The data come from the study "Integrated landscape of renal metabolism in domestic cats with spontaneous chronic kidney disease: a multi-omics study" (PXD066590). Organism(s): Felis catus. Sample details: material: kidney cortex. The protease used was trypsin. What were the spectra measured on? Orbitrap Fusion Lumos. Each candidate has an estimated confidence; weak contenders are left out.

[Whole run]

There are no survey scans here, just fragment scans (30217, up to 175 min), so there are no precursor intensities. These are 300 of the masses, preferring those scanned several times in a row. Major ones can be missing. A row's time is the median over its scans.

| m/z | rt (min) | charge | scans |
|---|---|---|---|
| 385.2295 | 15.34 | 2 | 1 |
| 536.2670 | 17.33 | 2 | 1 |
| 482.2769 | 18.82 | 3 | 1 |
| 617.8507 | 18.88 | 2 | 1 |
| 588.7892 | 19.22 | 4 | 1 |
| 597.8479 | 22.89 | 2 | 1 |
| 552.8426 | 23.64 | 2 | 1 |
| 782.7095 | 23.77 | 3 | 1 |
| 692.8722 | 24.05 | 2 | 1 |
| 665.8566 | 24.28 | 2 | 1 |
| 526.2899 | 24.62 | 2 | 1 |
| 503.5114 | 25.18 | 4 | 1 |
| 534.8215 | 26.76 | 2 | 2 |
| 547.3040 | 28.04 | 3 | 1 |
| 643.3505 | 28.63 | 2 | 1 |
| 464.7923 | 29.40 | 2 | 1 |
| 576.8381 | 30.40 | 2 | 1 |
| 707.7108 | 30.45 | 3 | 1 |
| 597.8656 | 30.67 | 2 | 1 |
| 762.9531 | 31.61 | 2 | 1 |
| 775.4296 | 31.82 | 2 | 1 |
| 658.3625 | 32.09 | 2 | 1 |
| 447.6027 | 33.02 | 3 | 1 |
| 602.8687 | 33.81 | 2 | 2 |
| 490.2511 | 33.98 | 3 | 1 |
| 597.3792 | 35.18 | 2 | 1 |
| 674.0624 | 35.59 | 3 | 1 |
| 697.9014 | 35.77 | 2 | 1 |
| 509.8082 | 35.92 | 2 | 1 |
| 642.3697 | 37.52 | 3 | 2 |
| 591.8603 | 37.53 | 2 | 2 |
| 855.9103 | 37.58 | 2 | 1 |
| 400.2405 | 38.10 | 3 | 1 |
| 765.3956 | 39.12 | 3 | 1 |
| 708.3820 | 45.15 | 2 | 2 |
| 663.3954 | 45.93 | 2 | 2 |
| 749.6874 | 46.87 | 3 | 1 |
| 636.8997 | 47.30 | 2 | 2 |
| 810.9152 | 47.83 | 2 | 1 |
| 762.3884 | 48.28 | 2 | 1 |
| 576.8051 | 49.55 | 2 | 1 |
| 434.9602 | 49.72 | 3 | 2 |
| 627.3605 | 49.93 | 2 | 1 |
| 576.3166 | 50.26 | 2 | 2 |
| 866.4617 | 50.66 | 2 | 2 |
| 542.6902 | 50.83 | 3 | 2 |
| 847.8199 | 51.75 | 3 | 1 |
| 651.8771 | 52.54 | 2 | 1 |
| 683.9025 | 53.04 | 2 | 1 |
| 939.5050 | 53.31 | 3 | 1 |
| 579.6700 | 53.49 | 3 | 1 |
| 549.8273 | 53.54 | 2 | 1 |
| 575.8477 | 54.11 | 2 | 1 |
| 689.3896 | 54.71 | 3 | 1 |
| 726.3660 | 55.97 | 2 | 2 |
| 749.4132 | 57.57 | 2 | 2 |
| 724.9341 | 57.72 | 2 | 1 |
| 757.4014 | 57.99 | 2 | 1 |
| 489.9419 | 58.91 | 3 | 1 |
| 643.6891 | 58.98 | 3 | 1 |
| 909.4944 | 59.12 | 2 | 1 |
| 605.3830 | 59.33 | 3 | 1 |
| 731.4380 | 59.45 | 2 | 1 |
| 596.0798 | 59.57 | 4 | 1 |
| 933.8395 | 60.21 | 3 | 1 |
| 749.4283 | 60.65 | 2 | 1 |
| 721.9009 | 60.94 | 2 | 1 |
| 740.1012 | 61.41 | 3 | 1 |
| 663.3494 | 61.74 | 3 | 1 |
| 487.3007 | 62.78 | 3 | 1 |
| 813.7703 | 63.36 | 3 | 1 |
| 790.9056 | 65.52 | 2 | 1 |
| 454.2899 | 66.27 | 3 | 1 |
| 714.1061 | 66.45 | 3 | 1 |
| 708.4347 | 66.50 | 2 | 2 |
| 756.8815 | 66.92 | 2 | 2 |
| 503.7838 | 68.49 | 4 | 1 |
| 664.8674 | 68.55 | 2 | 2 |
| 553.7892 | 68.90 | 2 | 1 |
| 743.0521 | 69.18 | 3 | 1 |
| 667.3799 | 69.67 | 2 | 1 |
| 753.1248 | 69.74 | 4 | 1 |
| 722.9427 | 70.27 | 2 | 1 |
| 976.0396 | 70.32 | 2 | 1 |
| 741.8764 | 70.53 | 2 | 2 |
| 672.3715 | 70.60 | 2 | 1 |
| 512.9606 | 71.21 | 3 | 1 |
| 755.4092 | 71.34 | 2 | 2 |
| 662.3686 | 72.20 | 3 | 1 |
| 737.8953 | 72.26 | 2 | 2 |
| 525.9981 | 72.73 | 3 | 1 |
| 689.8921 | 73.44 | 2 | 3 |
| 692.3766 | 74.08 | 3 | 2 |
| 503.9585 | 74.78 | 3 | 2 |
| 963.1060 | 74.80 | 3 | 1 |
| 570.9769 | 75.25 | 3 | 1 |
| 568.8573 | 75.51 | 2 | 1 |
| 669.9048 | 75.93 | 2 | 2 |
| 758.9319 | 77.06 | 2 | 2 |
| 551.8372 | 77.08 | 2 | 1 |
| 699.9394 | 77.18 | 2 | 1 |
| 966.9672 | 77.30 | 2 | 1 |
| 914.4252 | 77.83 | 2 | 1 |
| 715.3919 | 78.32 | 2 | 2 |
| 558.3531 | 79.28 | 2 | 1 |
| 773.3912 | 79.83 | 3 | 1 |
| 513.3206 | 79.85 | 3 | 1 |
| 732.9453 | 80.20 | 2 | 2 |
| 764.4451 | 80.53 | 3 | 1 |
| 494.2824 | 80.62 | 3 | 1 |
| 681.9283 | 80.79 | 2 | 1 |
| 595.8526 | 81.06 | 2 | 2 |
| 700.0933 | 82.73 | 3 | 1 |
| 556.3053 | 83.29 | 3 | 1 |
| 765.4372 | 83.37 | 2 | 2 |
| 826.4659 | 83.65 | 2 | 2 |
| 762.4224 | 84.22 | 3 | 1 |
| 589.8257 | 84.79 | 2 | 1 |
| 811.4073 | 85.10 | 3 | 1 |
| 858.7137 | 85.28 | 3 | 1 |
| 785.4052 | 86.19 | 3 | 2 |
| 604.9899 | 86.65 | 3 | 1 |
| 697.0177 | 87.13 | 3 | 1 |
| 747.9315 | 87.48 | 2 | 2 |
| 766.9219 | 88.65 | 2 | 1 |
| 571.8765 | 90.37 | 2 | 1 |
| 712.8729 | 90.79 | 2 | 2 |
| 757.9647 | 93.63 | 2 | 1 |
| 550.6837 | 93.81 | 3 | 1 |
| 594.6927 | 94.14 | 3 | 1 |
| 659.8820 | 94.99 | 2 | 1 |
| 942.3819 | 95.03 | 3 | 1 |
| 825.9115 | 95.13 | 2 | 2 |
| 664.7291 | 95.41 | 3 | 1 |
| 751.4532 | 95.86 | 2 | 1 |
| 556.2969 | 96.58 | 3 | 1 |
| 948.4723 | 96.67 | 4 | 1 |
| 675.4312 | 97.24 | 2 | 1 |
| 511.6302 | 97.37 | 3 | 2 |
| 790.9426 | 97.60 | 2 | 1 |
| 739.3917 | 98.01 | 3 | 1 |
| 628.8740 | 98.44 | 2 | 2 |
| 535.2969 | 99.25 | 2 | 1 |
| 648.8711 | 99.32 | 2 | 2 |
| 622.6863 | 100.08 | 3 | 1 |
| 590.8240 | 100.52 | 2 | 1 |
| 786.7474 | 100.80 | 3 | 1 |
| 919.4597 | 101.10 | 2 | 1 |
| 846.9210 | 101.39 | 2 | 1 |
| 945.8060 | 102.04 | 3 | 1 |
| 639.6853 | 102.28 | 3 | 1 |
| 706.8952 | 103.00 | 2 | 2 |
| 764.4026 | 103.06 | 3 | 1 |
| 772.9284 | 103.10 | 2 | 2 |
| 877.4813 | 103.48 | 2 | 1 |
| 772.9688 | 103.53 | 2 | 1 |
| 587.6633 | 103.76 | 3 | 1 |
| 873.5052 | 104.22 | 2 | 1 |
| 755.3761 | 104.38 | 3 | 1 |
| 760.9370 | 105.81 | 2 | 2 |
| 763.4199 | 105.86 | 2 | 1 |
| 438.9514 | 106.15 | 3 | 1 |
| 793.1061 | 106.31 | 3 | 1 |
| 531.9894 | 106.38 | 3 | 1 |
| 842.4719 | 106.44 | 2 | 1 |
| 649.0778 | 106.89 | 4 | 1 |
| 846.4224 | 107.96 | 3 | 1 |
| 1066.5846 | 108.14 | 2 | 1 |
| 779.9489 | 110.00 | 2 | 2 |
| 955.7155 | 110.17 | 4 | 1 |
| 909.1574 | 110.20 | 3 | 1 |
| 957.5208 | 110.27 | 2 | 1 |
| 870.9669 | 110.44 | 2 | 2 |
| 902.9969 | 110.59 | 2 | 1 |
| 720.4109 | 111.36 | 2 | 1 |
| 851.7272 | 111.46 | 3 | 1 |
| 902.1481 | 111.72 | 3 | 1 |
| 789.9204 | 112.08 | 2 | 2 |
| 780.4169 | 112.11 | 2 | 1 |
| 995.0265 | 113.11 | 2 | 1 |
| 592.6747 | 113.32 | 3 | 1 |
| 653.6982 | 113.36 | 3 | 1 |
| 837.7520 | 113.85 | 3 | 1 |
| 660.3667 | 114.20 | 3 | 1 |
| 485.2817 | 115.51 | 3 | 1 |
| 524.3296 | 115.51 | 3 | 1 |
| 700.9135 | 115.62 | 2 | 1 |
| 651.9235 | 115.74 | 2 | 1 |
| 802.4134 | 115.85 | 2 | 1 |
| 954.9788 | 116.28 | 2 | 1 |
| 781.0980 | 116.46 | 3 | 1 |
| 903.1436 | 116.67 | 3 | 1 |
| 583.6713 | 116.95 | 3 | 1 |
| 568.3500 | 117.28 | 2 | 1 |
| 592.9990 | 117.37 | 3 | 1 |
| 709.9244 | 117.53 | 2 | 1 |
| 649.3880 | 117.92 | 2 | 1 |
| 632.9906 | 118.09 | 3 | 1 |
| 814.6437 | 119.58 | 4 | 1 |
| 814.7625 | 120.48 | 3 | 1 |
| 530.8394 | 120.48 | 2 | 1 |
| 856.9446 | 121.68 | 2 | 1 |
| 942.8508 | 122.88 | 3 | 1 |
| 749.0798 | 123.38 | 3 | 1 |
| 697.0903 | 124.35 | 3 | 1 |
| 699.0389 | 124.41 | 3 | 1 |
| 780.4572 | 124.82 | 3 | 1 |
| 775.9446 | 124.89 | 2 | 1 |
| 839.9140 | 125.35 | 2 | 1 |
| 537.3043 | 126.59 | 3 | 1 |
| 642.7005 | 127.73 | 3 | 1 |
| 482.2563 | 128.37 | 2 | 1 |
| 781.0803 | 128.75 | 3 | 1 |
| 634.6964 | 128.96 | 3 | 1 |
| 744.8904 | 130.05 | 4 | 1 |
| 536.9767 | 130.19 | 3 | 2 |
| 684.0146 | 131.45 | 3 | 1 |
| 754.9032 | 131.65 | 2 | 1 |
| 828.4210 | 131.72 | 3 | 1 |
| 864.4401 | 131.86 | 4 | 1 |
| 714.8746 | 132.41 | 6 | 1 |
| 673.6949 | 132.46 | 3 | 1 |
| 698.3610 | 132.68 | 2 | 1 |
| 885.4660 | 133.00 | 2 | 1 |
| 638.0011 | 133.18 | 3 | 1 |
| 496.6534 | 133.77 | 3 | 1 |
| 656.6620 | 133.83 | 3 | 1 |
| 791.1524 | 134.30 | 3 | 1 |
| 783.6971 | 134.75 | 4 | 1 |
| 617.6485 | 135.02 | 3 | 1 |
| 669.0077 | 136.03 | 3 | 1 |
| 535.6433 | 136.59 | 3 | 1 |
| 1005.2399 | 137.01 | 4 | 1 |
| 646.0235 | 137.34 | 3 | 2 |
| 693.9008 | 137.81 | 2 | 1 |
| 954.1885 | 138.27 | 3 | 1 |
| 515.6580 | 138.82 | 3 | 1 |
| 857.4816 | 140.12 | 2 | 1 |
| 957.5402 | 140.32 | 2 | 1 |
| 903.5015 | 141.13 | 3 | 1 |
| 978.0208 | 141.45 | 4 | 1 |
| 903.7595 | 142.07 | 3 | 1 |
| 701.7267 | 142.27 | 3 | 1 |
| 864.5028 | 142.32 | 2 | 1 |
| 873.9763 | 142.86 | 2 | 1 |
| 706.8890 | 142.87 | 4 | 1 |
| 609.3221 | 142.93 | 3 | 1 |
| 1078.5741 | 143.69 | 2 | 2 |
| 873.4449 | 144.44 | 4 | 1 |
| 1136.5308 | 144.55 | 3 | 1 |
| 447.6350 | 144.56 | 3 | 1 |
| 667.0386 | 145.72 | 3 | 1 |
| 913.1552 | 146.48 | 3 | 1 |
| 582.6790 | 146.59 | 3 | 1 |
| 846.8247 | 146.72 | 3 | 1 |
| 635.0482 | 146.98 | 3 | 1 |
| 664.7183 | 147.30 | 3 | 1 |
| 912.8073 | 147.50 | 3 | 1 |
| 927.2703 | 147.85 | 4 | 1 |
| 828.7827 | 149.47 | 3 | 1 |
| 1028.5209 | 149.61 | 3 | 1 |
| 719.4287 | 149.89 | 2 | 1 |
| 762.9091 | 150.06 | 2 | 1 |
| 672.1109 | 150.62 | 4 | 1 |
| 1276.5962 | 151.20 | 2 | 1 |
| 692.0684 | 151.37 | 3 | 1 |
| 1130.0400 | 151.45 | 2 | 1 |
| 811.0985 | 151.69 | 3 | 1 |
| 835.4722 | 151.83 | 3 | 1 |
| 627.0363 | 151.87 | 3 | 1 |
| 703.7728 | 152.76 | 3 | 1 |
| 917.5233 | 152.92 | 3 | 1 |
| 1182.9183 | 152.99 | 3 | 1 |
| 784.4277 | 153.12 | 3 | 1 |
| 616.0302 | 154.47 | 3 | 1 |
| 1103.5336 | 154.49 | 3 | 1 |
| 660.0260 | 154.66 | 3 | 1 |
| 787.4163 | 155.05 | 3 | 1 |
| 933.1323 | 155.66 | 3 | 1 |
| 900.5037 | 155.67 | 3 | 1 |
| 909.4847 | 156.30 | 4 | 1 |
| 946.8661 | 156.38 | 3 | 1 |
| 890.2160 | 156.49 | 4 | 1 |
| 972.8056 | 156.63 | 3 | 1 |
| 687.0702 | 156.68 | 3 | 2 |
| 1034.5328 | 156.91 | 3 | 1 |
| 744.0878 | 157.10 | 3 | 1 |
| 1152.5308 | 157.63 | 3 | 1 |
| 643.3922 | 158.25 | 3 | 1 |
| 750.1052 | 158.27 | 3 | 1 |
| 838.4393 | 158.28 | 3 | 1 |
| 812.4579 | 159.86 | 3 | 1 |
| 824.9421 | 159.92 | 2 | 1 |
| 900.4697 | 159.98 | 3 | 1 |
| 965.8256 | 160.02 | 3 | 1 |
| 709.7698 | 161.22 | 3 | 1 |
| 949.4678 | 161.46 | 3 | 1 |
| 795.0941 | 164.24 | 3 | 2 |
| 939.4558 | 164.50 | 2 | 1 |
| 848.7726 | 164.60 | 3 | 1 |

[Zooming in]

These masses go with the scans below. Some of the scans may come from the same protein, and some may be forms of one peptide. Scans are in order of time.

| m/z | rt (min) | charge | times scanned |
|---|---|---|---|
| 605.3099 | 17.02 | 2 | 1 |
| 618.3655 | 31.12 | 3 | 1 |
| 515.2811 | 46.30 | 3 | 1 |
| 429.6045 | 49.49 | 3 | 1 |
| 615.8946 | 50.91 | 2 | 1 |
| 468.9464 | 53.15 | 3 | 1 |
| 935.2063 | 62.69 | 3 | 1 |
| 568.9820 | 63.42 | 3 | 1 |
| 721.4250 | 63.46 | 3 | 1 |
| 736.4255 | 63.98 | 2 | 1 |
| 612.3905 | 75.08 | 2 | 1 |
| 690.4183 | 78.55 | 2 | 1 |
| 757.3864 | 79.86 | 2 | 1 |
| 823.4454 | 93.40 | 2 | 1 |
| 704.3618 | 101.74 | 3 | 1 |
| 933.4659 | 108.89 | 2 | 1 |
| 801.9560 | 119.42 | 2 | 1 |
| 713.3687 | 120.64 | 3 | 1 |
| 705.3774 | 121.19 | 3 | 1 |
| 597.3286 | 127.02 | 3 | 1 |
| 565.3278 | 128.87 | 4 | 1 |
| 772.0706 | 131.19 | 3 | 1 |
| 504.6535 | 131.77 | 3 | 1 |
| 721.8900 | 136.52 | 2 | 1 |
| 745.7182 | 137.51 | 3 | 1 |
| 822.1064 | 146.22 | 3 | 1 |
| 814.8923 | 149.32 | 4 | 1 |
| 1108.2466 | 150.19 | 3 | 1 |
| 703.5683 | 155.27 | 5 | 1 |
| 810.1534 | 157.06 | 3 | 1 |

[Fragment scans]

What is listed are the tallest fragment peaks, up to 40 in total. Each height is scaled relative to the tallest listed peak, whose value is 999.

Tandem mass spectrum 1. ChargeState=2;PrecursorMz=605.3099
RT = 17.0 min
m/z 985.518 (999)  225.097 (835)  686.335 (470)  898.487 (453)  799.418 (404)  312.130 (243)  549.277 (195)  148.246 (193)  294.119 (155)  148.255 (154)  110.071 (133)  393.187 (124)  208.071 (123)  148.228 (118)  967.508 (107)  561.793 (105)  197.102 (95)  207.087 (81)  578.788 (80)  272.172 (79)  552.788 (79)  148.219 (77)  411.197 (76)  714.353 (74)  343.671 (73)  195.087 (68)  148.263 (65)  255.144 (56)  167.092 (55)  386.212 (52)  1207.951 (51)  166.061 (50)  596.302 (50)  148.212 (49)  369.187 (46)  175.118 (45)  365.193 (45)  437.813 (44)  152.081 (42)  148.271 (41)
Fragment assignments: 175.118 = y1, 272.172 = y2, 386.212 = y3, 549.277 = y4, 686.335 = y5, 343.671 = y5(2+), 799.418 = y6, 898.487 = y7, 985.518 = y8, 561.793 = y9(2+), 225.097 = b2, 312.130 = b3, 411.197 = b4, 255.144 = y2-NH3, 369.187 = y3-NH3, 967.508 = y8-H2O, 552.788 = y9-H2O(2+), 207.087 = b2-H2O, 294.119 = b3-H2O, 393.187 = b4-H2O, 197.102 = a2, 596.302 = prec-H2O(2+), 110.071 = imm(H)
Ranking:
  SHSVIHYNPR, probability 99%
Source protein: Olfactomedin-like domain-containing protein (OLFML1, A0ABI7ZG61)

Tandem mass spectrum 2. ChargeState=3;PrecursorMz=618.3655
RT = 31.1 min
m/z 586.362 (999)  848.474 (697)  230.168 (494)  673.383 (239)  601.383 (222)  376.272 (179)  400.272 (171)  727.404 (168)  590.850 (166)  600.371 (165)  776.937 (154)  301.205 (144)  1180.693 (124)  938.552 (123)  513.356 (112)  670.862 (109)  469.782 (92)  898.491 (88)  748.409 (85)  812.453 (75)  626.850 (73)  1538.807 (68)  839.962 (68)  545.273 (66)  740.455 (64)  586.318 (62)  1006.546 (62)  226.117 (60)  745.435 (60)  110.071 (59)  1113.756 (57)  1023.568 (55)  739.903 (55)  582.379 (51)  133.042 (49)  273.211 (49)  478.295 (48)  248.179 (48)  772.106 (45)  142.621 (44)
Fragment assignments: 376.272 = y1, 601.383 = y3, 478.295 = y6(2+), 1180.693 = y8, 590.850 = y8(2+), 670.862 = y9(2+), 727.404 = y10(2+), 776.937 = y11(2+), 301.205 = b1, 400.272 = b2, 513.356 = b3, 673.383 = b4, 898.491 = b6, 626.850 = b9(2+), 740.455 = y4-NH3, 938.552 = y6-NH3, 469.782 = y6-NH3(2+), 273.211 = a1, 226.117 = int(PQ), 133.042 = imm(C(cam)), 230.168 = tag ion
Ranking:
  [TMT6plex]-AVLC[Carbamidomethyl]PQPTRPQK[TMT6plex], probability 99%
Source protein: Rac family small GTPase 2 (RAC2, A0ABI7Z930)

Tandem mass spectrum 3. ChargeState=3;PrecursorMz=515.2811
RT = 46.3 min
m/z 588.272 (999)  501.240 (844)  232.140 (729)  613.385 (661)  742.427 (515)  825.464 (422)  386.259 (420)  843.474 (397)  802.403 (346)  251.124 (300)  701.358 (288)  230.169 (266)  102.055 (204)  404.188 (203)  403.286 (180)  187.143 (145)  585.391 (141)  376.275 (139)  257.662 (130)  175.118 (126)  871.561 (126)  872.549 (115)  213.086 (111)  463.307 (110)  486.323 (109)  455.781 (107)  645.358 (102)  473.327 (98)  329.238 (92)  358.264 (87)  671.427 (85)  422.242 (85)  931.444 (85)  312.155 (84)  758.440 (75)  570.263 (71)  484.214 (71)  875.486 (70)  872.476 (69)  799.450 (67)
Fragment assignments: 175.118 = y1, 232.140 = y2, 404.188 = y4, 501.240 = y5, 251.124 = y5(2+), 588.272 = y6, 701.358 = y7, 802.403 = y8, 931.444 = y9, 386.259 = b2, 613.385 = b4, 742.427 = b5, 843.474 = b6, 484.214 = y5-NH3, 570.263 = y6-H2O, 825.464 = b6-H2O, 358.264 = a2, 486.323 = a3, 585.391 = a4, 102.055 = imm(E), 230.169 = tag ion
Ranking:
  [TMT6plex]-GVQVETISPGDGR, probability 99%
Source protein: FKBP prolyl isomerase 1A (A0ABI8AG05)

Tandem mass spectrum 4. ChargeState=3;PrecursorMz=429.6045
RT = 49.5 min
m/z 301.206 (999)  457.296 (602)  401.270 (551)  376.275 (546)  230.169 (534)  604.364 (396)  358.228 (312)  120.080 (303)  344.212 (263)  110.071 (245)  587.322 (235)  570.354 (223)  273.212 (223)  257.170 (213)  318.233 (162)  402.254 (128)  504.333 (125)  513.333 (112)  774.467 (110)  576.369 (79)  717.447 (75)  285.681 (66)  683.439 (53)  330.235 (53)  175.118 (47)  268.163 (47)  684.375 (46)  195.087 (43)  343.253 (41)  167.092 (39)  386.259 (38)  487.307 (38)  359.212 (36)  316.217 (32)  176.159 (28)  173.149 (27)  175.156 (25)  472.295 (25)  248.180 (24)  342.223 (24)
Fragment assignments: 376.275 = y1, 513.333 = y2, 257.170 = y2(2+), 570.354 = y3, 285.681 = y3(2+), 683.439 = y4, 342.223 = y4(2+), 472.295 = y6(2+), 344.212 = b1, 457.296 = b2, 604.364 = b3, 717.447 = b4, 774.467 = b5, 316.217 = a1, 576.369 = a3, 167.092 = int(GH-CO), 195.087 = int(GH), 110.071 = imm(H), 120.080 = imm(F), 230.169 = tag ion
Ranking:
  [TMT6plex]-NLFLGHK[TMT6plex], probability 99%
Source protein: Haptoglobin (E3UTY9)

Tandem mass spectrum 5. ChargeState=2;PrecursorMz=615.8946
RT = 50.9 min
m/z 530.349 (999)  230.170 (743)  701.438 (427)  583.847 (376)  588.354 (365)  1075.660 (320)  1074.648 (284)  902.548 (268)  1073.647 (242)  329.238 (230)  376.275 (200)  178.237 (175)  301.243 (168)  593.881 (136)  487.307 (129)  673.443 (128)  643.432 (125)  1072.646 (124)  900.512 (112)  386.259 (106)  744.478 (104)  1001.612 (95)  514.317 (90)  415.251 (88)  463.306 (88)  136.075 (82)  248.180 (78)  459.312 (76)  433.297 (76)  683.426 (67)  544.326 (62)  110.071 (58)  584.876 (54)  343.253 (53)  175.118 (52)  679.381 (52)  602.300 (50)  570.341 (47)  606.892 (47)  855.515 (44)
Fragment assignments: 376.275 = y1, 433.297 = y2, 530.349 = y3, 643.432 = y4, 744.478 = y5, 902.548 = y7, 329.238 = b1, 386.259 = b2, 487.307 = b3, 588.354 = b4, 701.438 = b5, 855.515 = b7, 570.341 = b4-H2O, 683.426 = b5-H2O, 301.243 = a1, 459.312 = a3, 673.443 = a5, 606.892 = prec-H2O(2+), 230.170 = tag ion
Ranking:
  [TMT6plex]-VGTTLPGK[TMT6plex], probability 99%
Source protein: 1,4-alpha-glucan-branching enzyme (GBE1, Q6T308)

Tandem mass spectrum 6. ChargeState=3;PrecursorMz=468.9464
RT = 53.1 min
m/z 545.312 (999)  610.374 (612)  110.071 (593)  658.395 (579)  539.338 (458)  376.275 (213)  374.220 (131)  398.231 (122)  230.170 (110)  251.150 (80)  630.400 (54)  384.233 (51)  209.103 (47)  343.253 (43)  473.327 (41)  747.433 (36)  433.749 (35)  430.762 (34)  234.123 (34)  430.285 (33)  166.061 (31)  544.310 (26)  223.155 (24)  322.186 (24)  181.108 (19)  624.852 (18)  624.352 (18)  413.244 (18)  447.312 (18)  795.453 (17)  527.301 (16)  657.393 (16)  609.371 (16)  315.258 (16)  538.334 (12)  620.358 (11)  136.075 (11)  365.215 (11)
Fragment assignments: 376.275 = y1, 539.338 = y2, 610.374 = y3, 747.433 = y4, 374.220 = y4(2+), 430.762 = y5(2+), 343.253 = b1, 430.285 = b2, 545.312 = b3, 658.395 = b4, 795.453 = b5, 398.231 = b5(2+), 433.749 = b6(2+), 527.301 = b3-H2O, 315.258 = a1, 630.400 = a4, 181.108 = int(HA-CO), 209.103 = int(HA), 223.155 = int(LH-CO), 251.150 = int(LH), 322.186 = int(LHA), 110.071 = imm(H), 136.075 = imm(Y), 230.170 = tag ion
Ranking:
  [TMT6plex]-LSDLHAYK[TMT6plex], probability 99%
Source protein: Hemoglobin subunit alpha (HBA, P07405) (or a close relative)

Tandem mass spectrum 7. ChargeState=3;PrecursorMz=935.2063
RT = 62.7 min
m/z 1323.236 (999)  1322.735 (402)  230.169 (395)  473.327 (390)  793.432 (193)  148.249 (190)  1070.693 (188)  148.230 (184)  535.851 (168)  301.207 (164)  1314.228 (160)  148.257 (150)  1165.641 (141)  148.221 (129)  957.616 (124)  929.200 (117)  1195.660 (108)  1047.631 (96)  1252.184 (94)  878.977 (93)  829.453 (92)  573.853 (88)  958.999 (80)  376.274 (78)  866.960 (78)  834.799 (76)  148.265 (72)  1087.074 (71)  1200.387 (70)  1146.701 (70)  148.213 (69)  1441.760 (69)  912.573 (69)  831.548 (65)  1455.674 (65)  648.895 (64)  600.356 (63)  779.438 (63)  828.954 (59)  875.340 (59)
Fragment assignments: 376.274 = y1, 473.327 = y2, 1047.631 = y5, 1146.701 = y6, 573.853 = y6(2+), 866.960 = y11(2+), 834.799 = y16(3+), 301.207 = b1, 600.356 = b4, 957.616 = b5, 1070.693 = b6, 535.851 = b6(2+), 648.895 = b8(2+), 793.432 = b10(2+), 828.954 = b11(2+), 1165.641 = b15(2+), 929.200 = prec-NH3(3+), 230.169 = tag ion, 829.453 = b11(2+) iso1
Ranking:
  [TMT6plex]-AIGEK[TMT6plex]LPEC[Carbamidomethyl]EAVC[Carbamidomethyl]GK[TMT6plex]PK[TMT6plex] isolated at M+1, probability 99%
Source protein: Haptoglobin (E3UTY9)

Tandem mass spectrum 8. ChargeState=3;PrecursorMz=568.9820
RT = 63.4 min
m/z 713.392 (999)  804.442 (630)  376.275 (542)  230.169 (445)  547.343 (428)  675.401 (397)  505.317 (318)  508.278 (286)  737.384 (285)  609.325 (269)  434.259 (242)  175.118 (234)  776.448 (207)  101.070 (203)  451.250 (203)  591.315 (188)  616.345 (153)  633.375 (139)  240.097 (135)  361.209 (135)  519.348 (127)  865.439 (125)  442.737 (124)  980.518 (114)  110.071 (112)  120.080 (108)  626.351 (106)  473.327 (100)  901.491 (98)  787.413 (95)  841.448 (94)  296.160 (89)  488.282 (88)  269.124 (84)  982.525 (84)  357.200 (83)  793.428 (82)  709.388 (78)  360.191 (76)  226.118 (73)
Fragment assignments: 376.275 = y1, 505.317 = y2, 633.375 = y3, 451.250 = y6(2+), 434.259 = b2, 547.343 = b3, 675.401 = b4, 804.442 = b5, 901.491 = b6, 616.345 = y3-NH3, 442.737 = y6-NH3(2+), 787.413 = b5-NH3, 519.348 = a3, 776.448 = a5, 269.124 = int(PGN), 101.070 = imm(Q), 120.080 = imm(F), 230.169 = tag ion
Ranking:
  [TMT6plex]-FGIQEPGNQEK[TMT6plex], probability 99%
Source protein: RAN binding protein 2 (RANBP2, A0ABI7W1R7)

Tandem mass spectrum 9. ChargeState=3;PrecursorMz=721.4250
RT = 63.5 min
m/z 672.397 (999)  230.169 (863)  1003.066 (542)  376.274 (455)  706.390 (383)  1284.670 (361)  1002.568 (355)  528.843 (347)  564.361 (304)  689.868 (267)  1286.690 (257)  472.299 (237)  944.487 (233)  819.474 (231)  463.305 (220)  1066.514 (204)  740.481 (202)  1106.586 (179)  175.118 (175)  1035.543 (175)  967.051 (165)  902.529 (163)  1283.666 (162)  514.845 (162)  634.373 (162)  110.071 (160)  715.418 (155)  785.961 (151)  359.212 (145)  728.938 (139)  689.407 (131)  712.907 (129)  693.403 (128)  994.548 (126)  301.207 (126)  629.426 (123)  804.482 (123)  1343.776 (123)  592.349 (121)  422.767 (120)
Fragment assignments: 376.274 = y1, 463.305 = y2, 592.349 = y3, 706.390 = y4, 819.474 = y5, 1035.543 = y7, 1106.586 = y8, 902.529 = y13(2+), 359.212 = b1, 422.767 = b4(2+), 472.299 = b5(2+), 528.843 = b6(2+), 564.361 = b7(2+), 1343.776 = b9, 672.397 = b9(2+), 728.938 = b10(2+), 785.961 = b11(2+), 715.418 = prec-H2O(3+), 230.169 = tag ion
Ranking:
  [TMT6plex]-EGAK[TMT6plex]VIATDINESK[TMT6plex], probability 99%
Source protein: Dehydrogenase/reductase SDR family member 6 (BDH2, A0ABI8A0G2)

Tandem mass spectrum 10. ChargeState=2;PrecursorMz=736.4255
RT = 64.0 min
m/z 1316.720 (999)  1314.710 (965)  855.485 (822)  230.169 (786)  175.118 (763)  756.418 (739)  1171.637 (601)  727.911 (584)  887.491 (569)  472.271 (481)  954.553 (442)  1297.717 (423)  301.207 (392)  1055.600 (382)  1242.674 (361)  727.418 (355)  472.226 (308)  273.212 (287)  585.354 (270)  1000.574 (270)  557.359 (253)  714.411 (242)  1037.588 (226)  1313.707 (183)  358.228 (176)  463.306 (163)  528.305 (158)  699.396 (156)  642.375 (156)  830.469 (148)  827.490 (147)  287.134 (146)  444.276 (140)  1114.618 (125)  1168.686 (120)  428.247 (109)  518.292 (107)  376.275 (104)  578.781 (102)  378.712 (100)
Fragment assignments: 175.118 = y1, 518.292 = y4, 830.469 = y8, 887.491 = y9, 1000.574 = y10, 1114.618 = y11, 1171.637 = y12, 301.207 = b1, 358.228 = b2, 472.271 = b3, 585.354 = b4, 642.375 = b5, 699.396 = b6, 756.418 = b7, 855.485 = b8, 954.553 = b9, 1055.600 = b10, 1168.686 = b11, 1297.717 = b12, 287.134 = y2-NH3, 378.712 = y7-NH3(2+), 1037.588 = b10-H2O, 273.212 = a1, 444.276 = a3, 557.359 = a4, 827.490 = a8, 727.418 = prec-H2O(2+), 727.911 = prec-NH3(2+), 230.169 = tag ion
Ranking:
  [TMT6plex]-AGNLGGGVVTIER, probability 99%
Source protein: Large ribosomal subunit protein eL22 (RPL22, A0ABI8AE62)

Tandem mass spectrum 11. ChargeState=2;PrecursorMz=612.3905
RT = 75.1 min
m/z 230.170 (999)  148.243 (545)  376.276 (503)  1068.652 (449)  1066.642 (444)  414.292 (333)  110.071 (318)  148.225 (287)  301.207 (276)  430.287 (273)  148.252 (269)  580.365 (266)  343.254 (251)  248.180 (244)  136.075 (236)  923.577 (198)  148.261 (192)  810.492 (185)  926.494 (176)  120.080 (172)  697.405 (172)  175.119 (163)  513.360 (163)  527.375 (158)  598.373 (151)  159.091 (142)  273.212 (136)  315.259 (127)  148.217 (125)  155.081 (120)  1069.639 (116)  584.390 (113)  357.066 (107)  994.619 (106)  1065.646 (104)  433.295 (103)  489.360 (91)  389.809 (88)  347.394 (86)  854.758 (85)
Fragment assignments: 376.276 = y1, 697.405 = y4, 810.492 = y5, 923.577 = y6, 301.207 = b1, 414.292 = b2, 527.375 = b3, 273.212 = a1, 136.075 = imm(Y), 230.170 = tag ion
Ranking:
  [TMT6plex]-ALLGTYK[TMT6plex], probability 85%
Source protein: LITAF domain-containing protein (LITAF, A0ABI7W974)

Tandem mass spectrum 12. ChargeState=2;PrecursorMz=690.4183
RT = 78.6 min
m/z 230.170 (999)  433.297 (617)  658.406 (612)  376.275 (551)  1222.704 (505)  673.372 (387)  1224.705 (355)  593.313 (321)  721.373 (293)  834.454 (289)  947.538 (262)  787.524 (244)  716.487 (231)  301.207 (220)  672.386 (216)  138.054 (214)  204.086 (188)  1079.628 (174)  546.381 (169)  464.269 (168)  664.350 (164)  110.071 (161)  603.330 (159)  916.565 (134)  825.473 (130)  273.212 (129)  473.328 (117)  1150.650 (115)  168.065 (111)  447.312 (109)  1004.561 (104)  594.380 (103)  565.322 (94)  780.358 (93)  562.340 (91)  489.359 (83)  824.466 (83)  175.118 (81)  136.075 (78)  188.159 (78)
Fragment assignments: 376.275 = y1, 433.297 = y2, 546.381 = y3, 716.487 = y5, 787.524 = y6, 916.565 = y7, 1079.628 = y8, 301.207 = b1, 464.269 = b2, 593.313 = b3, 664.350 = b4, 721.373 = b5, 834.454 = b6, 947.538 = b7, 1004.561 = b8, 273.212 = a1, 565.322 = a3, 136.075 = imm(Y), 230.170 = tag ion
Ranking:
  [TMT6plex]-AYEAGLIGK[TMT6plex], probability 99%
Source protein: NADH dehydrogenase [ubiquinone] flavoprotein 1, mitochondrial (NDUFV1, A0ABI7YUI9)

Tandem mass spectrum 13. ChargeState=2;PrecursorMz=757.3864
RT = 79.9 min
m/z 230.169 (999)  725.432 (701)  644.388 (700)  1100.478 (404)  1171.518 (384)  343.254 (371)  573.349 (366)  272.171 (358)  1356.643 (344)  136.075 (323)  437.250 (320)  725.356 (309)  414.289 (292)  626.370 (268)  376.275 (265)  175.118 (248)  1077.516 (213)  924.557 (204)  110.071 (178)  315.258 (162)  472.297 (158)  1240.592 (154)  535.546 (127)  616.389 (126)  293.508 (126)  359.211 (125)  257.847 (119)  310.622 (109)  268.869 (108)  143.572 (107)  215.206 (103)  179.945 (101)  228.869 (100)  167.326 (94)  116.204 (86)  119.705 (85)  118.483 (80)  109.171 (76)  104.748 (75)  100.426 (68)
Fragment assignments: 175.118 = y1, 437.250 = y3, 1100.478 = y8, 1171.518 = y9, 343.254 = b1, 414.289 = b2, 1077.516 = b7, 1240.592 = b8, 315.258 = a1, 136.075 = imm(Y), 230.169 = tag ion
Ranking:
  [TMT6plex]-IAPC[Carbamidomethyl]YQDYVR, probability 98%
Source protein: Integrin subunit alpha 4 (ITGA4, A0ABI7YWT4)

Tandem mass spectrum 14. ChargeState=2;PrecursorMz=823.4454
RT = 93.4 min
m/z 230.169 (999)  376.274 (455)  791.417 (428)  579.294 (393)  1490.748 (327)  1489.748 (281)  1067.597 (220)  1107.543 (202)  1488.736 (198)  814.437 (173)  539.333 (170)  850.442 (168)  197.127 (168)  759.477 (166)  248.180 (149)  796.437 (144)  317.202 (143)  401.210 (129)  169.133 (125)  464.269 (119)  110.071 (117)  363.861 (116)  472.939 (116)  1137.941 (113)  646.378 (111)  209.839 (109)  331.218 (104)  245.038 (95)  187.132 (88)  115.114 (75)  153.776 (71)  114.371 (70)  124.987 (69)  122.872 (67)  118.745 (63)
Fragment assignments: 376.274 = y1, 539.333 = y2, 796.437 = y4, 1067.597 = y7, 317.202 = b1, 464.269 = b2, 579.294 = b3, 850.442 = b6, 1107.543 = b8, 814.437 = prec-H2O(2+), 230.169 = tag ion
Ranking:
  [TMT6plex]-SFDTGLQEYK[TMT6plex], probability 99%
Source protein: Occludin (OCLN, A0ABI7XYD5)

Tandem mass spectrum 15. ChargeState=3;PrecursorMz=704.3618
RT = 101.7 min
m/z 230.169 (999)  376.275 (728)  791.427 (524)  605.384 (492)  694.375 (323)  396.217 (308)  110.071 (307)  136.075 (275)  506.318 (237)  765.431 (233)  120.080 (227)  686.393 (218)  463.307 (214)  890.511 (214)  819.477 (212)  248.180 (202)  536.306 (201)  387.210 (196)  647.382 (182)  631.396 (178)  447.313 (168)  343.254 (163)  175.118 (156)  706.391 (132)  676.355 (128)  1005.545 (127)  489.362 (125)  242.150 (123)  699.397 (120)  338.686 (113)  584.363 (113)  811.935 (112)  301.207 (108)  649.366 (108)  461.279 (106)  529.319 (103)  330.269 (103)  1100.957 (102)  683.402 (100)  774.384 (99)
Fragment assignments: 376.275 = y1, 536.306 = y2, 694.375 = y4, 791.427 = y5, 396.217 = y5(2+), 506.318 = b2, 605.384 = b3, 819.477 = b5, 890.511 = b6, 1005.545 = b7, 338.686 = y4-H2O(2+), 387.210 = y5-H2O(2+), 136.075 = imm(Y), 230.169 = tag ion
Ranking:
  [TMT6plex]-YLVVN[Deamidated]ADEGEPGTC[Carbamidomethyl]K[TMT6plex], probability 95%
Source protein: NADH dehydrogenase [ubiquinone] flavoprotein 1, mitochondrial (NDUFV1, A0ABI7YUI9)

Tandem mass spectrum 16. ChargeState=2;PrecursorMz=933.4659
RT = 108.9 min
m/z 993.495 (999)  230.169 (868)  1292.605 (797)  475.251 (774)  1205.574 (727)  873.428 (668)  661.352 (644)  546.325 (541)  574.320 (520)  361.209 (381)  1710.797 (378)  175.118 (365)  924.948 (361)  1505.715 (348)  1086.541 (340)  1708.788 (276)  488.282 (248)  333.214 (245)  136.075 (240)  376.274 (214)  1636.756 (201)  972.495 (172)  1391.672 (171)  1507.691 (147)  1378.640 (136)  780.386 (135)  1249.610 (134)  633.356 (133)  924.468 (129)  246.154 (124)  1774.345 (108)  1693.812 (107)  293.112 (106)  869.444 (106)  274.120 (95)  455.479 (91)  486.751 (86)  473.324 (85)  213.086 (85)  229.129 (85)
Fragment assignments: 175.118 = y1, 246.154 = y2, 488.282 = y4, 780.386 = y6, 993.495 = y8, 1205.574 = y10, 1292.605 = y11, 1391.672 = y12, 1505.715 = y13, 361.209 = b1, 475.251 = b2, 574.320 = b3, 661.352 = b4, 873.428 = b6, 972.495 = b7, 1086.541 = b8, 1249.610 = b9, 1378.640 = b10, 1507.691 = b11, 229.129 = y2-NH3, 333.214 = a1, 546.325 = a3, 633.356 = a4, 924.948 = prec-NH3(2+), 213.086 = int(PD), 293.112 = int(YE), 136.075 = imm(Y), 230.169 = tag ion
Ranking:
  [TMT6plex]-MNVSPDVNYEELAR, probability 99%
Source protein: AAA+ ATPase domain-containing protein (PSMC3, A0ABI7Z9A9)

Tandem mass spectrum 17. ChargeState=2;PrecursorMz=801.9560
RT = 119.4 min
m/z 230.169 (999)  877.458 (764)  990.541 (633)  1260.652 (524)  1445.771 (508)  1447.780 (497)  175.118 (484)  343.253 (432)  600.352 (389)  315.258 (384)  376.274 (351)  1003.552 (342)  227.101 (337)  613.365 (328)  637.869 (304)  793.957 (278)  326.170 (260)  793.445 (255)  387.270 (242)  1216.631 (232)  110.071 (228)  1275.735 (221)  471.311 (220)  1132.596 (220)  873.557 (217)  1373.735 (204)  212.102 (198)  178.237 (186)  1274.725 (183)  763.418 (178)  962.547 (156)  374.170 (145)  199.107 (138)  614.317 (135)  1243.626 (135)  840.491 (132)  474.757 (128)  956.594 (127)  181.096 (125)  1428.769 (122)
Fragment assignments: 175.118 = y1, 387.270 = y3, 613.365 = y5, 840.491 = y7, 1003.552 = y8, 1132.596 = y9, 1260.652 = y10, 343.253 = b1, 471.311 = b2, 600.352 = b3, 763.418 = b4, 877.458 = b5, 990.541 = b6, 1216.631 = b8, 1243.626 = y10-NH3, 315.258 = a1, 962.547 = a6, 793.445 = prec-NH3(2+), 199.107 = int(PE-CO), 227.101 = int(PE), 326.170 = int(PEV), 230.169 = tag ion
Ranking:
  [TMT6plex]-LQEYNIPEVIR, probability 99%
Source protein: Phosphatidate cytidylyltransferase (CDS2, A0ABI7XMI4)

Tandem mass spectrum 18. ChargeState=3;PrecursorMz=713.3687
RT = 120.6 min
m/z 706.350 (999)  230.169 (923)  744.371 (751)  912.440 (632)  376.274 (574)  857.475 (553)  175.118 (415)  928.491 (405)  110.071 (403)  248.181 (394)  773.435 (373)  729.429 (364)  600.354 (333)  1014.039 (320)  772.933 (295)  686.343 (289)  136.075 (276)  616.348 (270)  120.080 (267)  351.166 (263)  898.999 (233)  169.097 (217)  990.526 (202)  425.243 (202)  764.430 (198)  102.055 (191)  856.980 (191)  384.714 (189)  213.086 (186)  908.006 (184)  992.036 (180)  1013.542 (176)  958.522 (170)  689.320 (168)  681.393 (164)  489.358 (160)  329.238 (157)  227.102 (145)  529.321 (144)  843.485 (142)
Fragment assignments: 175.118 = y1, 686.343 = y6, 912.440 = y8, 744.371 = b5, 928.491 = b7, 102.055 = imm(E), 230.169 = tag ion
Ranking:
  [TMT6plex]-DDIGNIAVQAPEPDDLAR, probability 75%
Source protein: RAN binding protein 2 (RANBP2, A0ABI7W1R7), if the peptide is right

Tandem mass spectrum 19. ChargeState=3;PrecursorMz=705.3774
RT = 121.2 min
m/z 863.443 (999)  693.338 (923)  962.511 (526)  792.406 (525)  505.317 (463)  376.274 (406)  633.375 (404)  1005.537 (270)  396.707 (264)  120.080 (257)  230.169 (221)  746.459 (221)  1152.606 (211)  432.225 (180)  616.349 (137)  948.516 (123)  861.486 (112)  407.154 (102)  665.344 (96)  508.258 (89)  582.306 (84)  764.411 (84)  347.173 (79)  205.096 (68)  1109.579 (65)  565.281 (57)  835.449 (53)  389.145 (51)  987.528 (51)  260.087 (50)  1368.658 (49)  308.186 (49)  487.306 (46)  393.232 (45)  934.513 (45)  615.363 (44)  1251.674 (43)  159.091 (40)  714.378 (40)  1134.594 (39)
Fragment assignments: 376.274 = y1, 505.317 = y2, 633.375 = y3, 746.459 = y4, 861.486 = y5, 948.516 = y6, 1005.537 = y7, 1152.606 = y8, 1251.674 = y9, 393.232 = b1, 508.258 = b2, 565.281 = b3, 693.338 = b4, 792.406 = b5, 863.443 = b6, 962.511 = b7, 1109.579 = b8, 1368.658 = b11, 487.306 = y2-H2O, 615.363 = y3-H2O, 616.349 = y3-NH3, 308.186 = y3-H2O(2+), 987.528 = y7-H2O, 1134.594 = y8-H2O, 665.344 = a4, 764.411 = a5, 835.449 = a6, 934.513 = a7, 205.096 = int(FG), 260.087 = int(GSD), 407.154 = int(FGSD), 120.080 = imm(F), 230.169 = tag ion
Ranking:
  [TMT6plex]-YDGQVAVFGSDLQEK[TMT6plex], probability 99%
Source protein: Ubiquitin-like modifier-activating enzyme 1 (UBA1, A0ABI7WAR7)

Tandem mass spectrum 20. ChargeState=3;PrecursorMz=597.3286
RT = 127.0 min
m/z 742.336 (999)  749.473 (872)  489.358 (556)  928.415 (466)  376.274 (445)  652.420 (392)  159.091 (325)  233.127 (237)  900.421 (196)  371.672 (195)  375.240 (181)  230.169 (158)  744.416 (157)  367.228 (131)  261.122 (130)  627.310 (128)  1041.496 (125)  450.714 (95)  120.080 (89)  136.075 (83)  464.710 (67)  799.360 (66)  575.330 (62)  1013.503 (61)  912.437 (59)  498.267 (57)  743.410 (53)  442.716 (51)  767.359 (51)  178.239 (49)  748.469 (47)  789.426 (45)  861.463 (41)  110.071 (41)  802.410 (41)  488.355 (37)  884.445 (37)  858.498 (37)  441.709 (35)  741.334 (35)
Fragment assignments: 376.274 = y1, 489.358 = y2, 652.420 = y3, 749.473 = y4, 375.240 = y4(2+), 367.228 = b1, 498.267 = b2, 627.310 = b3, 742.336 = b4, 371.672 = b4(2+), 928.415 = b5, 464.710 = b5(2+), 1041.496 = b6, 900.421 = a5, 1013.503 = a6, 233.127 = int(PY-CO), 261.122 = int(PY), 110.071 = imm(H), 136.075 = imm(Y), 159.091 = imm(W), 230.169 = tag ion
Ranking:
  [TMT6plex]-HMEDWIPYLK[TMT6plex], probability 99%
Source protein: AB hydrolase-1 domain-containing protein (EPHX2, A0ABI7ZL20)

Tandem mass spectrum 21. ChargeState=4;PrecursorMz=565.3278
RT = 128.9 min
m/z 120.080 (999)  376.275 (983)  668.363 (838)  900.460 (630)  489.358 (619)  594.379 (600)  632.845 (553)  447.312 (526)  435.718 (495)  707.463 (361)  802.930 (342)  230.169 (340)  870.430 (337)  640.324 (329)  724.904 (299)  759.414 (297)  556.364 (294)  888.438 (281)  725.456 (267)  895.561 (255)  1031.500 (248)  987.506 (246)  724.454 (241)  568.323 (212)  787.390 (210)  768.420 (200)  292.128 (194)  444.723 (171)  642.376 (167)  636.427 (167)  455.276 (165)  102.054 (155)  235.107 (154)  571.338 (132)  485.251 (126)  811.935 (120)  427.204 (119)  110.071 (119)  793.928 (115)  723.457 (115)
Fragment assignments: 376.275 = y1, 489.358 = y2, 636.427 = y3, 723.457 = y4, 455.276 = b6(2+), 568.323 = b8(2+), 632.845 = b9(2+), 668.363 = b10(2+), 724.904 = b11(2+), 768.420 = b12(2+), 811.935 = b13(2+), 759.414 = b12-H2O(2+), 802.930 = b13-H2O(2+), 235.107 = int(SF), 102.054 = imm(E), 120.080 = imm(F), 230.169 = tag ion
Ranking:
  [TMT6plex]-IQARPNPEEALSSFLK[TMT6plex], probability 99%
Source protein: Dehydrogenase/reductase SDR family member 6 (BDH2, A0ABI8A0G2)

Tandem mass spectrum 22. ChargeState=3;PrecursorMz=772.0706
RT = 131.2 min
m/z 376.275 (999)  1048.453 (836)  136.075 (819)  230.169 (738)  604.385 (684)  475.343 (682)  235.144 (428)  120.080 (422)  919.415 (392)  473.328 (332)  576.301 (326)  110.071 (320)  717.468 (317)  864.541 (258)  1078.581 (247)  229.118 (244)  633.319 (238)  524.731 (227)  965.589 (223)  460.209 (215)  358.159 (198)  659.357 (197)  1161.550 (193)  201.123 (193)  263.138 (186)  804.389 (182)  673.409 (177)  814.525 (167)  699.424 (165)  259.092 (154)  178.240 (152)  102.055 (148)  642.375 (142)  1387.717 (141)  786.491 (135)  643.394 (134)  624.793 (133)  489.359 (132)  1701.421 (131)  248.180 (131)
Fragment assignments: 376.275 = y1, 475.343 = y2, 604.385 = y3, 717.468 = y4, 864.541 = y5, 965.589 = y6, 576.301 = b3, 633.319 = b4, 804.389 = b6, 919.415 = b7, 1048.453 = b8, 1161.550 = b9, 201.123 = int(LS), 229.118 = int(EV), 358.159 = int(DEL), 102.055 = imm(E), 120.080 = imm(F), 230.169 = tag ion
Ranking:
  [TMT6plex]-SC[Carbamidomethyl]VGGNDELSTTFLEVK[TMT6plex], probability 99%
Source protein: RAN binding protein 2 (RANBP2, A0ABI7W1R7)

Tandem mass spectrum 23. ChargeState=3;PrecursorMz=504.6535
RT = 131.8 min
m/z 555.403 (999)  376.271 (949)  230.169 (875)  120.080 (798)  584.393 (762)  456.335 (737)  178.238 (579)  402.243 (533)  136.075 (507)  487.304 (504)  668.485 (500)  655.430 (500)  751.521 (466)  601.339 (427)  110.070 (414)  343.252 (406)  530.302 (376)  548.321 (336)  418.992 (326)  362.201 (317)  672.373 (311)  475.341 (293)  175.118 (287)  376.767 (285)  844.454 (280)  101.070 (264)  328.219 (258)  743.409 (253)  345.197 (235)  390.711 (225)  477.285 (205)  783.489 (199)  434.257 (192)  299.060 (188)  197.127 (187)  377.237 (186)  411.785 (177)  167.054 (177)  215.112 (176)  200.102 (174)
Fragment assignments: 175.118 = y1, 402.243 = y4, 530.302 = y5, 601.339 = y6, 672.373 = y7, 743.409 = y8, 844.454 = y9, 343.252 = b1, 456.335 = b2, 555.403 = b3, 668.485 = b4, 215.112 = y2-NH3, 751.521 = b5-H2O, 101.070 = imm(Q), 230.169 = tag ion
Ranking:
  [TMT6plex]-IIVLTAAAQGIGR, probability 99%
Source protein: Dehydrogenase/reductase SDR family member 6 (BDH2, A0ABI8A0G2)

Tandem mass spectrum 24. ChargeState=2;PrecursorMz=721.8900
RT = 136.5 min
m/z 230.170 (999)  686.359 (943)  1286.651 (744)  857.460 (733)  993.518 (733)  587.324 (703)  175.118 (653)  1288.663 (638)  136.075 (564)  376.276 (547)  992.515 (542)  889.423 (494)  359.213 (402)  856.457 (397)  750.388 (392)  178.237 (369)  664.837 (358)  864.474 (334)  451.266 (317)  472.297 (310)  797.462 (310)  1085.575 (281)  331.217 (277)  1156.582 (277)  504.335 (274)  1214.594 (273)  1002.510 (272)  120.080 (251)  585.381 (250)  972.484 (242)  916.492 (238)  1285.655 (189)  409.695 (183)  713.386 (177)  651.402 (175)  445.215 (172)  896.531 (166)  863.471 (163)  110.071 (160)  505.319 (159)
Fragment assignments: 175.118 = y1, 451.266 = y3, 856.457 = y6, 359.213 = b1, 472.297 = b2, 587.324 = b3, 750.388 = b4, 863.471 = b5, 992.515 = b6, 331.217 = a1, 136.075 = imm(Y), 230.170 = tag ion
Ranking:
  [TMT6plex]-EIDYLEYLR, probability 99%
Source protein: Olfactomedin-like domain-containing protein (OLFML1, A0ABI7ZG61)

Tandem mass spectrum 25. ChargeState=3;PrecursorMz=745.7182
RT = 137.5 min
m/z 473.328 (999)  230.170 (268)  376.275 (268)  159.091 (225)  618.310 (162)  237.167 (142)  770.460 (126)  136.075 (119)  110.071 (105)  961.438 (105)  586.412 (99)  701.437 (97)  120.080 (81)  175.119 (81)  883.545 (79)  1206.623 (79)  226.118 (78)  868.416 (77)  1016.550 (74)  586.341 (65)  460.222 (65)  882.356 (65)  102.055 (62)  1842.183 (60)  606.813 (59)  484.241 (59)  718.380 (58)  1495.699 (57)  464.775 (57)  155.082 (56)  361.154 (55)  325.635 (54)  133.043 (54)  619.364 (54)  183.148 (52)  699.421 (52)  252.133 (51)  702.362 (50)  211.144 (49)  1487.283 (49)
Fragment assignments: 376.275 = y1, 473.328 = y2, 237.167 = y2(2+), 586.412 = y3, 701.437 = y4, 1016.550 = y7, 361.154 = b3, 460.222 = b4, 183.148 = int(PL-CO), 211.144 = int(PL), 102.055 = imm(E), 133.043 = imm(C(cam)), 136.075 = imm(Y), 230.170 = tag ion
Ranking:
  VTC[Carbamidomethyl]VYDPLGTIGEEDLPK[TMT6plex], probability 90%
Source protein: Olfactomedin-like domain-containing protein (OLFML1, A0ABI7ZG61)

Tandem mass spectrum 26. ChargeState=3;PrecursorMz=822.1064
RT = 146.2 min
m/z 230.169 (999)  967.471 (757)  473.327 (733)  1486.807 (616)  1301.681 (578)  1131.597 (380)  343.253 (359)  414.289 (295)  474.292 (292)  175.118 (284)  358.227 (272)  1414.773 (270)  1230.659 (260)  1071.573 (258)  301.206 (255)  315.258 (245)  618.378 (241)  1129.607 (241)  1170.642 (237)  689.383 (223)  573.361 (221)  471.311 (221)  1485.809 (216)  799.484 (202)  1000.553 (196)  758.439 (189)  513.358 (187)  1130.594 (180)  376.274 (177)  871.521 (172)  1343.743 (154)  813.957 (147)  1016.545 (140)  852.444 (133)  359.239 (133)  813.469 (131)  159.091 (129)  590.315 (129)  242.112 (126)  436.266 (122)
Against scan 25, the neutral mass is about 229.16 Da heavier. Recurring here: that scan's y1, y2 and y7. Moved by the same mass: scan 25's b3 to 590.315, b4 to 689.383.
Fragment assignments: 376.274 = y1, 473.327 = y2, 1016.545 = y7, 590.315 = b3, 689.383 = b4, 852.444 = b5, 967.471 = b6, 230.169 = tag ion
Ranking:
  [TMT6plex]-VTC[Carbamidomethyl]VYDPLGTIGEEDLPK[TMT6plex], probability 90%
Source protein: Olfactomedin-like domain-containing protein (OLFML1, A0ABI7ZG61)

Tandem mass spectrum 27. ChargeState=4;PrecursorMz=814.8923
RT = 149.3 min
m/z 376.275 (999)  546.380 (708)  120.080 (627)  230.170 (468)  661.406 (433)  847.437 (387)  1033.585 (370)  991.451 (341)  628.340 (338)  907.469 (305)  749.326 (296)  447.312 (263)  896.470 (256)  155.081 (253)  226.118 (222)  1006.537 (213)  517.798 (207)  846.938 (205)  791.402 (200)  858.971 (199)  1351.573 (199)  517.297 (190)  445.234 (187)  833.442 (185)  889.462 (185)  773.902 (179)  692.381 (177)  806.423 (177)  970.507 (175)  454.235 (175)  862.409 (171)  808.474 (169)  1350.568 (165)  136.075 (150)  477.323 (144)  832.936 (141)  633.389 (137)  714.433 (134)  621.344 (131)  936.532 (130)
Fragment assignments: 376.275 = y1, 546.380 = y3, 661.406 = y4, 808.474 = y5, 936.532 = y7, 1033.585 = y8, 517.297 = y8(2+), 749.326 = b4, 862.409 = b5, 991.451 = b6, 1350.568 = b10, 155.081 = int(PG), 226.118 = int(PGA), 120.080 = imm(F), 230.170 = tag ion, 517.798 = y8(2+) iso1, 1351.573 = b10 iso1
Ranking:
  [TMT6plex]-NMNC[Carbamidomethyl]IEMGGNPLENSGFEPGAFDGLK[TMT6plex], probability 90%
Source protein: Biglycan (ATP2B3, A0ABI7VSF1)

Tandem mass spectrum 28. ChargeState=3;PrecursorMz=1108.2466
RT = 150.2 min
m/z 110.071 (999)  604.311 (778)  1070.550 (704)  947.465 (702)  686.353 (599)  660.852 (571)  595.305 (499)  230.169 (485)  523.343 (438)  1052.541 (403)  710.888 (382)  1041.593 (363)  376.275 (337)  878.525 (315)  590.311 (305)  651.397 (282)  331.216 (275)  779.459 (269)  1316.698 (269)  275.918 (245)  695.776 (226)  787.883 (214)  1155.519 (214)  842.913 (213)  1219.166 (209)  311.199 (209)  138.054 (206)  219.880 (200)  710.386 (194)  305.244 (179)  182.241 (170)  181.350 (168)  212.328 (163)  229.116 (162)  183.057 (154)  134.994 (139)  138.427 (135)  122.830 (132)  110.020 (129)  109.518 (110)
Fragment assignments: 376.275 = y1, 523.343 = y2, 651.397 = y3, 779.459 = y4, 878.525 = y5, 1041.593 = y6, 331.216 = b1, 686.353 = b4, 1070.550 = b8, 604.311 = b9(2+), 660.852 = b10(2+), 710.386 = b11(2+), 947.465 = b15(2+), 1052.541 = b8-H2O, 595.305 = b9-H2O(2+), 229.116 = int(DI), 110.071 = imm(H), 230.169 = tag ion
Ranking:
  [TMT6plex]-TPEEPSLSHIVTEEDIQFYVQQFK[TMT6plex], probability 99%
Source protein: AB hydrolase-1 domain-containing protein (EPHX2, A0ABI7ZL20)

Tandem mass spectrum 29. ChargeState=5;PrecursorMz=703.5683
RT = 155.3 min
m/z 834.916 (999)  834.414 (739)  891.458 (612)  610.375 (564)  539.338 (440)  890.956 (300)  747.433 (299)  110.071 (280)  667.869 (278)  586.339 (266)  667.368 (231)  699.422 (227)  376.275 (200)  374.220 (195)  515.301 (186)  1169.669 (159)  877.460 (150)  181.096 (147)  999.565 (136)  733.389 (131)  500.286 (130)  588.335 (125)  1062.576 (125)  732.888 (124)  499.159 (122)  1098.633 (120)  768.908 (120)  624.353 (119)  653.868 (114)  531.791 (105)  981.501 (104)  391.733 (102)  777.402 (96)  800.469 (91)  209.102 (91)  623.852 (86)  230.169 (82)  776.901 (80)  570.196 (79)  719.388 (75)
Against scan 6, this peptide measures about 2108.99 Da heavier. Recurring here: scan 6's y1, y2, y3, y4 and y4(2+).
Fragment assignments: 376.275 = y1, 539.338 = y2, 610.375 = y3, 747.433 = y4, 374.220 = y4(2+), 1062.576 = y7, 531.791 = y7(2+), 588.335 = y8(2+), 623.852 = y9(2+), 667.368 = y10(2+), 732.888 = y11(2+), 515.301 = b3, 586.339 = b4, 699.422 = b5, 800.469 = b6, 999.565 = b8, 1098.633 = b9, 1169.669 = b10, 653.868 = b11(2+), 719.388 = b12(2+), 776.901 = b13(2+), 834.414 = b14(2+), 890.956 = b15(2+), 209.102 = int(AH), 499.159 = int(HMDD), 110.071 = imm(H), 230.169 = tag ion, 624.353 = y9(2+) iso1, 667.869 = y10(2+) iso1, 733.389 = y11(2+) iso1, 777.402 = b13(2+) iso1, 834.916 = b14(2+) iso1, 891.458 = b15(2+) iso1
Ranking:
  [TMT6plex]-VADALTQAVAHMDDLPTAMSALSDLHAYK[TMT6plex], probability 99%
Source protein: Hemoglobin subunit alpha (HBA, P07405) (or a close relative)

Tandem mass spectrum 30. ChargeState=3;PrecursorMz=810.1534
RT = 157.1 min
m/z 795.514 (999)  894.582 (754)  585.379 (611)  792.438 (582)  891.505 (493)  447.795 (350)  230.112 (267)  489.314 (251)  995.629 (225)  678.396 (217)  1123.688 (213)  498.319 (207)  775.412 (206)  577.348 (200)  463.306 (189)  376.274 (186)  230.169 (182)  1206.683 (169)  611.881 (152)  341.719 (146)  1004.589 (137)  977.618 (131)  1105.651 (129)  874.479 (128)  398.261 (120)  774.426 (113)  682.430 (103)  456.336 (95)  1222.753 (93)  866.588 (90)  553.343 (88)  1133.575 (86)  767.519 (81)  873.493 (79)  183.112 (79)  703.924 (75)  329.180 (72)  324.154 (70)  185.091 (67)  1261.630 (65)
Fragment assignments: 376.274 = y1, 463.306 = y2, 577.348 = y3, 678.396 = y4, 792.438 = y5, 891.505 = y6, 1004.589 = y7, 1206.683 = y9, 456.336 = b2, 585.379 = b3, 682.430 = b4, 795.514 = b5, 894.582 = b6, 995.629 = b7, 1123.688 = b8, 1222.753 = b9, 774.426 = y5-H2O, 775.412 = y5-NH3, 873.493 = y6-H2O, 874.479 = y6-NH3, 977.618 = b7-H2O, 767.519 = a5, 866.588 = a6, 230.112 = int(TQ), 329.180 = int(VTQ), 230.169 = tag ion
Ranking:
  [TMT6plex]-LLEPLVTQVTTLVNTNSK[TMT6plex], probability 85%
  [TMT6plex]-LLEPLVTQVTTLVNTSNK[TMT6plex], probability 15%
More than one sequence is compatible with the scan.
Source protein: Catenin alpha 1 (CTNNA1, A0ABI7ZCV9)

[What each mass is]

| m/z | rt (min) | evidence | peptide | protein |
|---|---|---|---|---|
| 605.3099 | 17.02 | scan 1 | SHSVIHYNPR | OLFML1 |
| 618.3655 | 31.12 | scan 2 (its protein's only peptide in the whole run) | [TMT6plex]-AVLC[Carbamidomethyl]PQPTRPQK[TMT6plex] | RAC2 (rests on one peptide) |
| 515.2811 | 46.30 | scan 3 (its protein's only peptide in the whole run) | [TMT6plex]-GVQVETISPGDGR | FKBP prolyl isomerase 1A (A0ABI8AG05) (rests on one peptide) |
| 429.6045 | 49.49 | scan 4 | [TMT6plex]-NLFLGHK[TMT6plex] | Haptoglobin (E3UTY9) |
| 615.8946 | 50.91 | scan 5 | [TMT6plex]-VGTTLPGK[TMT6plex] | GBE1 |
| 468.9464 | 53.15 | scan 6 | [TMT6plex]-LSDLHAYK[TMT6plex] | HBA (or a close relative) |
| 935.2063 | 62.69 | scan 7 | [TMT6plex]-AIGEK[TMT6plex]LPEC[Carbamidomethyl]EAVC[Carbamidomethyl]GK[TMT6plex]PK[TMT6plex] isolated at M+1 | Haptoglobin (E3UTY9) |
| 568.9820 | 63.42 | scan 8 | [TMT6plex]-FGIQEPGNQEK[TMT6plex] | RANBP2 |
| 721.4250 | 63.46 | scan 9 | [TMT6plex]-EGAK[TMT6plex]VIATDINESK[TMT6plex] | BDH2 |
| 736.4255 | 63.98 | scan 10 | [TMT6plex]-AGNLGGGVVTIER | RPL22 |
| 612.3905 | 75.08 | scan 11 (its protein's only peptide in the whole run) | [TMT6plex]-ALLGTYK[TMT6plex] | LITAF (rests on one peptide) |
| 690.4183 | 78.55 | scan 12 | [TMT6plex]-AYEAGLIGK[TMT6plex] | NDUFV1 |
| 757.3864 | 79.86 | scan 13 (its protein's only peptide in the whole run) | [TMT6plex]-IAPC[Carbamidomethyl]YQDYVR | ITGA4 (rests on one peptide) |
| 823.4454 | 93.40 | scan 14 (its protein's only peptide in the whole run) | [TMT6plex]-SFDTGLQEYK[TMT6plex] | OCLN (rests on one peptide) |
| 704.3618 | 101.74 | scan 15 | [TMT6plex]-YLVVN[Deamidated]ADEGEPGTC[Carbamidomethyl]K[TMT6plex] | NDUFV1 |
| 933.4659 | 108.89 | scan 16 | [TMT6plex]-MNVSPDVNYEELAR | PSMC3 |
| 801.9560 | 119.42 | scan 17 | [TMT6plex]-LQEYNIPEVIR | CDS2 |
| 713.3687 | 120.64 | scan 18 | [TMT6plex]-DDIGNIAVQAPEPDDLAR (uncertain) | RANBP2, if the peptide is right |
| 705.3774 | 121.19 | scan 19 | [TMT6plex]-YDGQVAVFGSDLQEK[TMT6plex] | UBA1 |
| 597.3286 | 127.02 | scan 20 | [TMT6plex]-HMEDWIPYLK[TMT6plex] | EPHX2 |
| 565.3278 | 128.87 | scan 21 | [TMT6plex]-IQARPNPEEALSSFLK[TMT6plex] | BDH2 |
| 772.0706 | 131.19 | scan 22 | [TMT6plex]-SC[Carbamidomethyl]VGGNDELSTTFLEVK[TMT6plex] | RANBP2 |
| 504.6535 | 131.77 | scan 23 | [TMT6plex]-IIVLTAAAQGIGR | BDH2 |
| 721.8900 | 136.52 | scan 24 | [TMT6plex]-EIDYLEYLR | OLFML1 |
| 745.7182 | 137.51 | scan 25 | VTC[Carbamidomethyl]VYDPLGTIGEEDLPK[TMT6plex] | OLFML1 |
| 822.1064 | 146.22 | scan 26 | [TMT6plex]-VTC[Carbamidomethyl]VYDPLGTIGEEDLPK[TMT6plex] | OLFML1 |
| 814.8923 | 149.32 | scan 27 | [TMT6plex]-NMNC[Carbamidomethyl]IEMGGNPLENSGFEPGAFDGLK[TMT6plex] | ATP2B3 |
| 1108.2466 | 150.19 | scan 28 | [TMT6plex]-TPEEPSLSHIVTEEDIQFYVQQFK[TMT6plex] | EPHX2 |
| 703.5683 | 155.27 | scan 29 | [TMT6plex]-VADALTQAVAHMDDLPTAMSALSDLHAYK[TMT6plex] | HBA (or a close relative) |
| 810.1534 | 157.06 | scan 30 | [TMT6plex]-LLEPLVTQVTTLVNTNSK[TMT6plex] | CTNNA1 |

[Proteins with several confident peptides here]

- Scans 1, 24, 25 and 26: 3 peptides of Olfactomedin-like domain-containing protein (OLFML1, A0ABI7ZG61). These scans cover residues 97-105, 395-412 and 421-430 of its 456 residues.
- Scans 4 and 7: 2 peptides of Haptoglobin (E3UTY9). These scans cover residues 78-94 and 144-150 of its 347 residues.
- Scans 6 and 29: 2 peptides of Hemoglobin subunit alpha (HBA, P07405). These scans cover residues 62-90 of its 141 residues.
- Scans 8 and 22: 2 peptides of RAN binding protein 2 (RANBP2, A0ABI7W1R7). These scans cover residues 271-287 and 1724-1734 of its 3069 residues. Scan 18 may belong here too.
- Scans 9, 21 and 23: 3 peptides of Dehydrogenase/reductase SDR family member 6 (BDH2, A0ABI8A0G2). These scans cover residues 9-21, 30-43 and 190-205 of its 242 residues.
- Scans 12 and 15: 2 peptides of NADH dehydrogenase [ubiquinone] flavoprotein 1, mitochondrial (NDUFV1, A0ABI7YUI9). These scans cover residues 112-126 and 176-184 of its 464 residues.
- Scans 20 and 28: 2 peptides of AB hydrolase-1 domain-containing protein (EPHX2, A0ABI7ZL20). These scans cover residues 431-454 and 505-514 of its 554 residues.